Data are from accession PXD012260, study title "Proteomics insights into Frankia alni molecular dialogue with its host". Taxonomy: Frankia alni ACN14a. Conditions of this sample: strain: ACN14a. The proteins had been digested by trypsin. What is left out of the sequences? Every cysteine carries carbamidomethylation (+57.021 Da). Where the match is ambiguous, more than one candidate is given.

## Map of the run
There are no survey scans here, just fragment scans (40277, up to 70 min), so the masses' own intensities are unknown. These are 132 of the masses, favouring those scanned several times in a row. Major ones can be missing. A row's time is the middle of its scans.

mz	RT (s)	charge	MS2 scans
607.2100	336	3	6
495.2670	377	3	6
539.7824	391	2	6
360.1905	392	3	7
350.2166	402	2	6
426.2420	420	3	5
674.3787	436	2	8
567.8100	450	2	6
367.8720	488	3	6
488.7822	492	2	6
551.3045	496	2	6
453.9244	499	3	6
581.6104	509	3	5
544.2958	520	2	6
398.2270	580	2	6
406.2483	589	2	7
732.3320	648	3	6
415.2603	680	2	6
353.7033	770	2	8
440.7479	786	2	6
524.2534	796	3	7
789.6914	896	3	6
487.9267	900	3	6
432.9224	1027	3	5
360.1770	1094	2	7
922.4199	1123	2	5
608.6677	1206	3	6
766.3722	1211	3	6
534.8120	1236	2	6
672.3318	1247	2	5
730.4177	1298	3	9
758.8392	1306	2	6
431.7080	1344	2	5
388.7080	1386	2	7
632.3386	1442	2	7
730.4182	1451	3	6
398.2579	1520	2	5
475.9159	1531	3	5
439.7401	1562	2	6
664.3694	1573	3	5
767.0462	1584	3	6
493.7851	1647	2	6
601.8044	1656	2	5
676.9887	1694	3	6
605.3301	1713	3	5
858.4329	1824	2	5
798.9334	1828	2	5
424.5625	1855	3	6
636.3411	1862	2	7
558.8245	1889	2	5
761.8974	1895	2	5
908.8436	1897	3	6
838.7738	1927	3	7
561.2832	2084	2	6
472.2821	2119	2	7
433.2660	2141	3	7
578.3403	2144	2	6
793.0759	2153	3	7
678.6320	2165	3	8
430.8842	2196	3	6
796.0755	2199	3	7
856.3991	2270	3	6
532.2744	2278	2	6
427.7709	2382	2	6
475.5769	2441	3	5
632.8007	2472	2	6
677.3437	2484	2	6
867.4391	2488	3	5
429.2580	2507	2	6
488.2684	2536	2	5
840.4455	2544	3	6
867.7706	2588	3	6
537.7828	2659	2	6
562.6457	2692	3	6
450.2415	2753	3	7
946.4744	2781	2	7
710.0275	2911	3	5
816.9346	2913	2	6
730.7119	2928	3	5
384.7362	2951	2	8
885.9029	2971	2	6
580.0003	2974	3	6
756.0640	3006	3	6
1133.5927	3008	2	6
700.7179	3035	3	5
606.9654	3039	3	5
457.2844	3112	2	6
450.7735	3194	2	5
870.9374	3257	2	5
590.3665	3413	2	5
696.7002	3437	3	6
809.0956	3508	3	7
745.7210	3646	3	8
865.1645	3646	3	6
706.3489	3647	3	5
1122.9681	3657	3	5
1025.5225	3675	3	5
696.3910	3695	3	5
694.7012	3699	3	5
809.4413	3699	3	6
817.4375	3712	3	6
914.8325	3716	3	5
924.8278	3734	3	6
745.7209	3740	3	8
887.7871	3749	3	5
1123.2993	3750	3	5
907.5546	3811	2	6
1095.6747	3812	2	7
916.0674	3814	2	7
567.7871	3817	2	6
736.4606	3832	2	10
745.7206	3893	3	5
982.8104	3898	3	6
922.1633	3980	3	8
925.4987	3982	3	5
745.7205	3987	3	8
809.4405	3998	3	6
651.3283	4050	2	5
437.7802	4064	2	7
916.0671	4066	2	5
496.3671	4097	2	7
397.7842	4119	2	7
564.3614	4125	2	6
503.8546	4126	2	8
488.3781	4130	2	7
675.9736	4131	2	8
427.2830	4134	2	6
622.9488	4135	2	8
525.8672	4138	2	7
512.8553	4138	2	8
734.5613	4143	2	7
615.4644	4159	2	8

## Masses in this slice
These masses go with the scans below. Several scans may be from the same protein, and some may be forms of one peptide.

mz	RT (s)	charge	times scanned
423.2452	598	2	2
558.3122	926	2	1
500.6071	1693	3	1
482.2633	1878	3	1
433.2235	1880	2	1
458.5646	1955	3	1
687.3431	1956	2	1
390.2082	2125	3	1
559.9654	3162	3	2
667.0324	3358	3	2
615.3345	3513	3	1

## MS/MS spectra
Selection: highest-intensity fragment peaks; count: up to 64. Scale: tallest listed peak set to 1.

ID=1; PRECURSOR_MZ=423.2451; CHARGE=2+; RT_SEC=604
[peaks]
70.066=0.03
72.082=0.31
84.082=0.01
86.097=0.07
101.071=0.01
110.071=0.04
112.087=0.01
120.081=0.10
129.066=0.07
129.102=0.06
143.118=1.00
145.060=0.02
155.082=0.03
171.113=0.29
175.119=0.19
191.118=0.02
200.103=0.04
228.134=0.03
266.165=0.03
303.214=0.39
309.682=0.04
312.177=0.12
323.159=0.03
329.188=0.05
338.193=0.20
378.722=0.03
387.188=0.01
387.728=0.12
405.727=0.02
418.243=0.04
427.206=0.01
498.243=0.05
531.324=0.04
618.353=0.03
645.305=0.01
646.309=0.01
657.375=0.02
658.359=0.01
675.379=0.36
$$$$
What each peak is:
  175.119 y1+ +R
  303.214 y2+ +K
  418.243 y3+ +D
  531.324 y4+ +L
  266.165 y4++
  618.353 y5+ +S
  309.682 y5++
  675.379 y6+ +G
  338.193 y6++
  387.728 y7++ +V
  171.113 b2+ +AV
  228.134 b3+ +G
  657.375 y6-H2O+
  658.359 y6-NH3+
  329.188 y6-H2O++
  378.722 y7-H2O++
  143.118 a2+
  145.060 internal GS
  72.082 V immonium
  84.082 K-NH3 immonium
  86.097 L/I immonium
  112.087 R-NH3 immonium
Assignment: AVGSLDKR, very high
From: ATPase involved in DNA repair (FRAAL0957, Q0RS42)

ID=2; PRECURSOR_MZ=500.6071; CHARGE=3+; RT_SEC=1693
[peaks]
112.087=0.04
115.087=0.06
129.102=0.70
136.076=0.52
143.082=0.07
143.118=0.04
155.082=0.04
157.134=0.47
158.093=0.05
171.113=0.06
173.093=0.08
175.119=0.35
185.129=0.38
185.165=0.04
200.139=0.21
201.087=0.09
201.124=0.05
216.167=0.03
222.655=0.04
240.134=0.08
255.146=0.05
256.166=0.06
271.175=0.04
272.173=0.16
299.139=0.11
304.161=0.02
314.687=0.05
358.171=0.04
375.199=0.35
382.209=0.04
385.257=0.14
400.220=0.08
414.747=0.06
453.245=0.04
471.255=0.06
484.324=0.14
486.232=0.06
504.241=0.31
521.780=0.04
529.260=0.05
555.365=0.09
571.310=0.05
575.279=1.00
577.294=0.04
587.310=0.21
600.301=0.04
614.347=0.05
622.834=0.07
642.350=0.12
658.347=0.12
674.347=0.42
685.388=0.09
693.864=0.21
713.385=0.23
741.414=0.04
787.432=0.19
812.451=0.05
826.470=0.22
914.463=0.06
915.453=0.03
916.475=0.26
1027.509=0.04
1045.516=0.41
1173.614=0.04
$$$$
What each peak is:
  175.119 y1+ +R
  304.161 y2+ +E
  375.199 y3+ +A
  504.241 y4+ +E
  575.279 y5+ +A
  674.347 y6+ +V
  787.432 y7+ +L
  916.475 y8+ +E
  1045.516 y9+ +E
  1173.614 y10+ +K
  587.310 y10++
  622.834 y11++ +A
  658.347 y12++ +A
  693.864 y13++ +A
  185.129 b2+ +IA
  256.166 b3+ +A
  713.385 b7+
  826.470 b8+ +L
  158.093 y1-NH3+
  358.171 y3-NH3+
  486.232 y4-H2O+
  1027.509 y9-H2O+
  157.134 a2+
  685.388 a7+
  115.087 internal AA-CO
  143.082 internal AA
  143.118 internal VA-CO
  171.113 internal VA
  173.093 internal AE-CO
  200.139 internal AK
  201.087 internal AE
  271.175 internal AAK
  400.220 internal AAKE
  112.087 R-NH3 immonium
Assignment: IAAAKEELVAEAER, very high
From: ATPase involved in DNA repair (FRAAL0957, Q0RS42)
Likely co-fragmented peptide: YYEKDDEAVLPR, 3+, precursor 499.91. Ions: y2+ 272.173, y3+ 385.257, y4+ 484.324, y5+ 555.365, y8+ 914.463

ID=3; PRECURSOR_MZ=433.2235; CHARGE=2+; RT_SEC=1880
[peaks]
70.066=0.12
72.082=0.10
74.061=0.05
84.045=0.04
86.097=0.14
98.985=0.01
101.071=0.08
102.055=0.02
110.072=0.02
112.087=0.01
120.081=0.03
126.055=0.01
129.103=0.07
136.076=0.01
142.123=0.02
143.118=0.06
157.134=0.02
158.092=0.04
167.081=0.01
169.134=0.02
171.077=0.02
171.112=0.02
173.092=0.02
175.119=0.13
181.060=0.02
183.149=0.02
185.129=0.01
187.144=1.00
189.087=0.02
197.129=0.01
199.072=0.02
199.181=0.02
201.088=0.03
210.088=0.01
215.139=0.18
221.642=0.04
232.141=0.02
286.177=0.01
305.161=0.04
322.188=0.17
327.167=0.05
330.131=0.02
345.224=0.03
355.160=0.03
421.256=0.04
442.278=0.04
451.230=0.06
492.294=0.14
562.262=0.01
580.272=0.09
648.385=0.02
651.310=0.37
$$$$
What each peak is:
  175.119 y1+ +R
  322.188 y2+ +F
  451.230 y3+ +E
  580.272 y4+ +E
  651.310 y5+ +A
  215.139 b2+ +TL
  286.177 b3+ +A
  158.092 y1-NH3+
  305.161 y2-NH3+
  562.262 y4-H2O+
  197.129 b2-H2O+
  74.061 a1+
  187.144 a2+
  157.134 internal LA-CO
  173.092 internal AE-CO
  185.129 internal LA
  201.088 internal AE
  330.131 internal AEE
  84.045 E-H2O immonium
  86.097 L/I immonium
  102.055 E immonium
  112.087 R-NH3 immonium
  120.081 F immonium
Assignment: TLAEEFR, very high
From: ATPase involved in DNA repair (FRAAL0957, Q0RS42)

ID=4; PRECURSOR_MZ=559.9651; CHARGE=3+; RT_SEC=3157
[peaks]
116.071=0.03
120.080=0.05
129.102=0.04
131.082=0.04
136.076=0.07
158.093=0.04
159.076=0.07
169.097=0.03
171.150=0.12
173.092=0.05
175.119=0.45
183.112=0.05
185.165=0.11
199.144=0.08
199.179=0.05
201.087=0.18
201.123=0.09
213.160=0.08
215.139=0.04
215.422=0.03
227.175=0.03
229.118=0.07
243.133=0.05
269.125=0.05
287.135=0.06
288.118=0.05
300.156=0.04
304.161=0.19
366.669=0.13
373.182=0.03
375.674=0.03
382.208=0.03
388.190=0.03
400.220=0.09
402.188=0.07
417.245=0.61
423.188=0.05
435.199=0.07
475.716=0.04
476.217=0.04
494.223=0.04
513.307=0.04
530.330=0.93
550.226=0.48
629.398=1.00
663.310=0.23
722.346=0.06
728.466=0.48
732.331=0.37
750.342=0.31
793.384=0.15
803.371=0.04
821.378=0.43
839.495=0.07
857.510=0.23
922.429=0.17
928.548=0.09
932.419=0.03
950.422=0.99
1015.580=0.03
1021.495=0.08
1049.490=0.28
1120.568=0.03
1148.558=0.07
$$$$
What each peak is:
  175.119 y1+ +R
  304.161 y2+ +E
  417.245 y3+ +L
  530.330 y4+ +L
  629.398 y5+ +V
  728.466 y6+ +V
  857.510 y7+ +E
  928.548 y8+ +A
  1015.580 y9+ +S
  435.199 b3+ +RYD
  550.226 b4+ +D
  663.310 b5+ +L
  750.342 b6+ +S
  375.674 b6++
  821.378 b7+ +A
  950.422 b8+ +E
  475.716 b8++
  1049.490 b9+ +V
  1148.558 b10+ +V
  158.093 y1-NH3+
  287.135 y2-NH3+
  400.220 y3-NH3+
  513.307 y4-NH3+
  839.495 y7-H2O+
  732.331 b6-H2O+
  366.669 b6-H2O++
  803.371 b7-H2O+
  402.188 b7-H2O++
  932.419 b8-H2O+
  722.346 a6+
  793.384 a7+
  922.429 a8+
  1021.495 a9+
  1120.568 a10+
  131.082 internal SA-CO
  159.076 internal SA
  171.150 internal VV-CO
  173.092 internal AE-CO
  183.112 internal LS-H2O
  185.165 internal VL-CO
  199.144 internal VV
  199.179 internal LL-CO
  201.087 internal AE
  201.123 internal LS
  213.160 internal VL
  215.139 internal LE-CO
  227.175 internal LL
  229.118 internal DL
  243.133 internal LE
  288.118 internal SAE
  300.156 internal AEV
  136.076 Y immonium
  476.217 b8++ iso1
Assignment: RYDDLSAEVVLLER, very high
From: ATPase involved in DNA repair (FRAAL0957, Q0RS42)

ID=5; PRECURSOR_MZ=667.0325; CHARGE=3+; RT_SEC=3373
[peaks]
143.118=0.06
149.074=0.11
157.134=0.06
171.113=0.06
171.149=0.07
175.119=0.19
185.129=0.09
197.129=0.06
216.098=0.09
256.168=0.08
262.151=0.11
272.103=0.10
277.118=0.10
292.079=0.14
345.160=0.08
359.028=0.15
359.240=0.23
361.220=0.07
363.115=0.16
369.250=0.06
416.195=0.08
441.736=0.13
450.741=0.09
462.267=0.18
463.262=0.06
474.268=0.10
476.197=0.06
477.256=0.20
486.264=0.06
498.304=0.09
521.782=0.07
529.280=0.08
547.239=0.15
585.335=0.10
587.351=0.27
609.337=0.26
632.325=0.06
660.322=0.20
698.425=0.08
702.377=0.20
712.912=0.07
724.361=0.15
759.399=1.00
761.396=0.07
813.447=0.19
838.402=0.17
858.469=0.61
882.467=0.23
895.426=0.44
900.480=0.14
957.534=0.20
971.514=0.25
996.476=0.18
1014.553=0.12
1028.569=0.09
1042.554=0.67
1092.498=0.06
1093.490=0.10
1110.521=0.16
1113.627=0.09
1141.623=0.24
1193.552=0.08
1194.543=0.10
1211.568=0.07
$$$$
What each peak is:
  175.119 y1+ +R
  359.240 y3+ +AL
  474.268 y4+ +D
  587.351 y5+ +L
  702.377 y6+ +D
  759.399 y7+ +G
  858.469 y8+ +V
  957.534 y9+ +V
  1028.569 y10+ +A
  498.304 b4+
  585.335 b5+ +S
  698.425 b6+ +L
  813.447 b7+ +D
  900.480 b8+ +S
  450.741 b8++
  971.514 b9+ +A
  486.264 b9++
  1042.554 b10+ +A
  521.782 b10++
  1141.623 b11+ +V
  882.467 b8-H2O+
  441.736 b8-H2O++
  477.256 b9-H2O++
  1014.553 a10+
  1113.627 a11+
  143.118 internal AV-CO
  157.134 internal AL-CO
  171.113 internal AV
  185.129 internal AL
  256.168 internal VVG
Assignment: RLLDSLDSAAVVGDLDALR, very high
From: ATPase involved in DNA repair (FRAAL0957, Q0RS42)

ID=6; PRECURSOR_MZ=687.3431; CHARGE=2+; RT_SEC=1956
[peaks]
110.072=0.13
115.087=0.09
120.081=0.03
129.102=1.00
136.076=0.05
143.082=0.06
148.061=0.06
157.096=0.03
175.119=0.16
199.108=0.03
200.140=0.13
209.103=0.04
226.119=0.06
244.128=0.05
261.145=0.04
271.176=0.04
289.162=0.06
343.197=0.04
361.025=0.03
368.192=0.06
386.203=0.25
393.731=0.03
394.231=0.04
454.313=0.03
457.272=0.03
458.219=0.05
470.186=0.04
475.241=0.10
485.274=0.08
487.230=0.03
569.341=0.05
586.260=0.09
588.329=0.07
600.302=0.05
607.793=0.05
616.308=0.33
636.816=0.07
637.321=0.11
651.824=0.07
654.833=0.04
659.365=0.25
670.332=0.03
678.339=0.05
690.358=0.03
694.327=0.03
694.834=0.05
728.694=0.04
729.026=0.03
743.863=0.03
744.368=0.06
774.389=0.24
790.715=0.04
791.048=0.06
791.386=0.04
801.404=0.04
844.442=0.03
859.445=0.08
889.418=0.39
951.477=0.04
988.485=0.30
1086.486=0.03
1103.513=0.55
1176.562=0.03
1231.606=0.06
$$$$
What each peak is:
  175.119 y1+ +R
  289.162 y2+ +N
  475.241 y3+ +W
  588.329 y4+ +L
  659.365 y5+ +A
  774.389 y6+ +D
  889.418 y7+ +D
  988.485 y8+ +V
  1103.513 y9+ +D
  1231.606 y10+ +K
  616.308 y10++
  651.824 y11++ +A
  143.082 b2+ +AA
  271.176 b3+ +K
  386.203 b4+ +D
  485.274 b5+ +V
  600.302 b6+ +D
  458.219 y3-NH3+
  1086.486 y9-NH3+
  607.793 y10-NH3++
  368.192 b4-H2O+
  115.087 a2+
  678.339 precursor-H2O++
  200.140 internal AK
  244.128 internal KD
  343.197 internal KDV
Assignment: AAKDVDDALWNR, very high
From: ATPase involved in DNA repair (FRAAL0957, Q0RS42)

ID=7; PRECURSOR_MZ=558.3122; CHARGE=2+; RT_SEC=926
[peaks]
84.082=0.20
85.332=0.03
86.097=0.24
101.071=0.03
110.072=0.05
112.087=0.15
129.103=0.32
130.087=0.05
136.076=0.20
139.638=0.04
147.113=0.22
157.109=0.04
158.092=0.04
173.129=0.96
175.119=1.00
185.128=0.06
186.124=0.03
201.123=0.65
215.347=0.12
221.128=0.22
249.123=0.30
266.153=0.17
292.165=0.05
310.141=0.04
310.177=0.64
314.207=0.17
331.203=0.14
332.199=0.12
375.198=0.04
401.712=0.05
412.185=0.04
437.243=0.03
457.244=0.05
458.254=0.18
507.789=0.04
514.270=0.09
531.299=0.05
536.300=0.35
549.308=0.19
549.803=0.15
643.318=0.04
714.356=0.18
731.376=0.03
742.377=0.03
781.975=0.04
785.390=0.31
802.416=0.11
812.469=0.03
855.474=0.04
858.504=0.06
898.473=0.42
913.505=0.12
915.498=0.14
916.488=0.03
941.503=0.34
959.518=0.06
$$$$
What each peak is:
  175.119 y1+ +R
  375.198 y3+ +AE
  531.299 y4+ +R
  731.376 y6+ +AE
  802.416 y7+ +A
  401.712 y7++
  915.498 y8+ +L
  458.254 y8++
  507.789 y9++ +V
  201.123 b2+ +TV
  314.207 b3+ +L
  812.469 b8+
  941.503 b9+ +E
  157.109 y1-H2O+
  158.092 y1-NH3+
  514.270 y4-NH3+
  643.318 y5-NH3+
  714.356 y6-NH3+
  785.390 y7-NH3+
  898.473 y8-NH3+
  173.129 a2+
  913.505 a9+
  549.308 precursor-H2O++
  549.803 precursor-NH3++
  185.128 internal LA
  86.097 L/I immonium
  112.087 R-NH3 immonium
Assignment: TVLAAERAER, very high
From: ATPase involved in DNA repair (FRAAL0957, Q0RS42)

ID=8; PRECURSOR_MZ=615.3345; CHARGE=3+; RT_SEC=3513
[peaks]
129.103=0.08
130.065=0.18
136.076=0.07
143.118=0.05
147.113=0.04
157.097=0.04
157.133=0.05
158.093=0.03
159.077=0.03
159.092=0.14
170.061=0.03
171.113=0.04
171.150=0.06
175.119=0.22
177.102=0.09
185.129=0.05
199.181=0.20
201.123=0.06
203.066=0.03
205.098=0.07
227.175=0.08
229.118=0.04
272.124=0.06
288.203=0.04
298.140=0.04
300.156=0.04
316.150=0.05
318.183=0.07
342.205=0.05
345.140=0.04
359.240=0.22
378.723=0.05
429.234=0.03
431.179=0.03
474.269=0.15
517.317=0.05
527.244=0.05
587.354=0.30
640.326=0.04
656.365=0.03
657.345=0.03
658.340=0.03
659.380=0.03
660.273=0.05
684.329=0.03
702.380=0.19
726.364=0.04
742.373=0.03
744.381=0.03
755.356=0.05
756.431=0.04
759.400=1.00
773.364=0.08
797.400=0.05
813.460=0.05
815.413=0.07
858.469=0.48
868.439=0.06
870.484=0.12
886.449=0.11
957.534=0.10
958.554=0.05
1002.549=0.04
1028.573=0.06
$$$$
What each peak is:
  175.119 y1+ +R
  288.203 y2+ +L
  359.240 y3+ +A
  474.269 y4+ +D
  587.354 y5+ +L
  702.380 y6+ +D
  759.400 y7+ +G
  858.469 y8+ +V
  957.534 y9+ +V
  1028.573 y10+ +A
  227.175 b2+ +LL
  342.205 b3+ +D
  429.234 b4+ +S
  657.345 b6+ +LD
  744.381 b7+ +S
  815.413 b8+ +A
  886.449 b9+ +A
  158.093 y1-NH3+
  742.373 y7-NH3+
  726.364 b7-H2O+
  797.400 b8-H2O+
  868.439 b9-H2O+
  199.181 a2+
  129.103 internal VG-CO
  143.118 internal AV-CO
  157.097 internal VG
  157.133 internal AL-CO
  159.077 internal SA
  171.113 internal AV
  185.129 internal AL
  201.123 internal SL
  203.066 internal DS
  229.118 internal LD
  272.124 internal VGD
  298.140 internal LDS-H2O
  300.156 internal LDA
  316.150 internal LDS
  345.140 internal DSAA
  431.179 internal DSLD
Assignment: LLDSLDSAAVVGDLDALR picked at isotope +1, very high
From: ATPase involved in DNA repair (FRAAL0957, Q0RS42)

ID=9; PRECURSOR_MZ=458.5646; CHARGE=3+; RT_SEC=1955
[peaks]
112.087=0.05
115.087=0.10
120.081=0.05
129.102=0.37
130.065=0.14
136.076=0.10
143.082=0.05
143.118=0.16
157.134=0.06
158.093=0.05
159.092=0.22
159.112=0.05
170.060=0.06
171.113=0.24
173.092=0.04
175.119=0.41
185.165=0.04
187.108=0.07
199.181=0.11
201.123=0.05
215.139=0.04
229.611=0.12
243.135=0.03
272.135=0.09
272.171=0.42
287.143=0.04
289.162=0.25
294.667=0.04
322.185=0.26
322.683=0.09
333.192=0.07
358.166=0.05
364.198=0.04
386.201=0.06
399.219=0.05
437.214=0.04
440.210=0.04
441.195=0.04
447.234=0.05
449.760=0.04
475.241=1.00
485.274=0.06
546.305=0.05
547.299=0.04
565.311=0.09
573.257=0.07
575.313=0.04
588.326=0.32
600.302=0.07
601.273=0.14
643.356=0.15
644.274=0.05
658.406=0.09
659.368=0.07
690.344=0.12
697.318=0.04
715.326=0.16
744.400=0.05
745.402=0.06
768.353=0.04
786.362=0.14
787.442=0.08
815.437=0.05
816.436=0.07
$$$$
Same neutral mass as scan 6, at another charge and at about the same time. The peaks in common include that scan's b4+, b5+, b6+, y1+, y2+, y3+, y4+ and y5+.
What each peak is:
  175.119 y1+ +R
  289.162 y2+ +N
  475.241 y3+ +W
  588.326 y4+ +L
  294.667 y4++
  659.368 y5+ +A
  143.082 b2+ +AA
  386.201 b4+ +KD
  485.274 b5+ +V
  600.302 b6+ +D
  715.326 b7+ +D
  358.166 b7++
  786.362 b8+ +A
  158.093 y1-NH3+
  272.135 y2-NH3+
  229.611 y3-NH3++
  697.318 b7-H2O+
  768.353 b8-H2O+
  115.087 a2+
  112.087 R-NH3 immonium
  159.092 W immonium
Assignment: AAKDVDDALWNR, very high
From: ATPase involved in DNA repair (FRAAL0957, Q0RS42)
Likely co-fragmented peptide: VATPVNWK, 2+, precursor 457.76. Ions: b2+ 171.113, y2+ 333.192, y3+ 447.234, y4+ 546.305, y5+ 643.356, y6+ 744.400, y7+ 815.437

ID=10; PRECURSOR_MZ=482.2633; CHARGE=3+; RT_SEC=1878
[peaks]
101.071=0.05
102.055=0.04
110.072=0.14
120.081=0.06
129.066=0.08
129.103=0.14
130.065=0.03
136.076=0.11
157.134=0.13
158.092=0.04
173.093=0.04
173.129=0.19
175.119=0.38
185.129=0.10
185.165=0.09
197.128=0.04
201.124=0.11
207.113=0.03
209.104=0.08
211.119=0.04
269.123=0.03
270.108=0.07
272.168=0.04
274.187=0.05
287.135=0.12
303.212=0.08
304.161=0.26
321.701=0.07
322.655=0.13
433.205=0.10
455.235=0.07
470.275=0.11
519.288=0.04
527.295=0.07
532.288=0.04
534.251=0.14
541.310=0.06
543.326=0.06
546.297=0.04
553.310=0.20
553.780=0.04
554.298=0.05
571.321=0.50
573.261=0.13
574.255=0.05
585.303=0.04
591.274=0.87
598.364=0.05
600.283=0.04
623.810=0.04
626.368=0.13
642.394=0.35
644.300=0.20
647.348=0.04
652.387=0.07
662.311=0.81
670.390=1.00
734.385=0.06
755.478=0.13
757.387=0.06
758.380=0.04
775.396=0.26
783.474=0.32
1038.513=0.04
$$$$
What each peak is:
  175.119 y1+ +R
  304.161 y2+ +E
  433.205 y3+ +E
  534.251 y4+ +T
  591.274 y5+ +G
  662.311 y6+ +A
  775.396 y7+ +L
  470.275 b4+
  571.321 b5+ +T
  670.390 b6+ +V
  783.474 b7+ +L
  158.092 y1-NH3+
  287.135 y2-NH3+
  573.261 y5-H2O+
  644.300 y6-H2O+
  322.655 y6-H2O++
  757.387 y7-H2O+
  211.119 b2-NH3+
  553.310 b5-H2O+
  554.298 b5-NH3+
  543.326 a5+
  642.394 a6+
  755.478 a7+
  101.071 internal AG-CO
  129.066 internal AG
  157.134 internal LA-CO
  173.129 internal TV-CO
  185.129 internal LA
  201.124 internal TV
  102.055 E immonium
Assignment: ARLETVLAGTEER, very high
From: ATPase involved in DNA repair (FRAAL0957, Q0RS42)

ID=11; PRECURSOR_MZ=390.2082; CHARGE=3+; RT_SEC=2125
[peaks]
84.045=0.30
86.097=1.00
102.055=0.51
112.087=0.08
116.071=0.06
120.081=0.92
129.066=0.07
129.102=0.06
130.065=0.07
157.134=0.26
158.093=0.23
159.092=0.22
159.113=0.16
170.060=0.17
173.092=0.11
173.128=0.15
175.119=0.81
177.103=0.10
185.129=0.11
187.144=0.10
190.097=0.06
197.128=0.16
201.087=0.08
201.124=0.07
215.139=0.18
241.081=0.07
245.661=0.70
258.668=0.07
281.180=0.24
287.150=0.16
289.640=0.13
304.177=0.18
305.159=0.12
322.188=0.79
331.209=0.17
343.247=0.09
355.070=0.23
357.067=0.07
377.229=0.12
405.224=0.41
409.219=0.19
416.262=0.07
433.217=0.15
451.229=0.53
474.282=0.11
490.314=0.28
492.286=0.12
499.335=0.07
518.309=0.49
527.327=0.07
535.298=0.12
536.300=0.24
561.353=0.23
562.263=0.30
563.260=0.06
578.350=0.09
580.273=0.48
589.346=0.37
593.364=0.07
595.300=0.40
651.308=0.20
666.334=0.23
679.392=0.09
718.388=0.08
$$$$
Compared with scan 3, the neutral mass is about 303.17 Da heavier. The peaks in common include that scan's y1+, y2+, y3+, y4+ and y5+. Moved by the same mass: scan 3's b2+ to 518.309 (b4+ here), b3+ to 589.346 (b5+ here).
What each peak is:
  175.119 y1+ +R
  322.188 y2+ +F
  451.229 y3+ +E
  580.273 y4+ +E
  651.308 y5+ +A
  304.177 b2+ +FR
  405.224 b3+ +T
  518.309 b4+ +L
  589.346 b5+ +A
  718.388 b6+ +E
  158.093 y1-NH3+
  305.159 y2-NH3+
  433.217 y3-H2O+
  562.263 y4-H2O+
  287.150 b2-NH3+
  377.229 a3+
  490.314 a4+
  561.353 a5+
  157.134 internal LA-CO
  173.092 internal AE-CO
  185.129 internal LA
  187.144 internal TL-CO
  197.128 internal TL-H2O
  201.087 internal AE
  215.139 internal TL
  84.045 E-H2O immonium
  86.097 L/I immonium
  102.055 E immonium
  112.087 R-NH3 immonium
  120.081 F immonium
Assignment: FRTLAEEFR, very high
From: ATPase involved in DNA repair (FRAAL0957, Q0RS42)

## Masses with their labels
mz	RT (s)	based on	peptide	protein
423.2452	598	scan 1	AVGSLDKR	ATPase involved in DNA repair (Q0RS42)
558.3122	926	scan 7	TVLAAERAER	ATPase involved in DNA repair (Q0RS42)
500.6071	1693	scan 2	IAAAKEELVAEAER	ATPase involved in DNA repair (Q0RS42)
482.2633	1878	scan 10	ARLETVLAGTEER	ATPase involved in DNA repair (Q0RS42)
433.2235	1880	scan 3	TLAEEFR	ATPase involved in DNA repair (Q0RS42)
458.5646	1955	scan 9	AAKDVDDALWNR	ATPase involved in DNA repair (Q0RS42)
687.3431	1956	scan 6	AAKDVDDALWNR	ATPase involved in DNA repair (Q0RS42)
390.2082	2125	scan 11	FRTLAEEFR	ATPase involved in DNA repair (Q0RS42)
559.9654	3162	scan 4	RYDDLSAEVVLLER	ATPase involved in DNA repair (Q0RS42)
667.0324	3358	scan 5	RLLDSLDSAAVVGDLDALR	ATPase involved in DNA repair (Q0RS42)
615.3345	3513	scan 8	LLDSLDSAAVVGDLDALR picked at isotope +1	ATPase involved in DNA repair (Q0RS42)

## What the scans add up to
- Scans 1, 2, 3, 4, 5, 6, 7, 8, 9, 10 and 11: 10 peptides of ATPase involved in DNA repair (FRAAL0957, Q0RS42). These scans cover residues 79-92, 110-141, 143-152, 156-169, 183-199 and 273-284 of its 432 residues.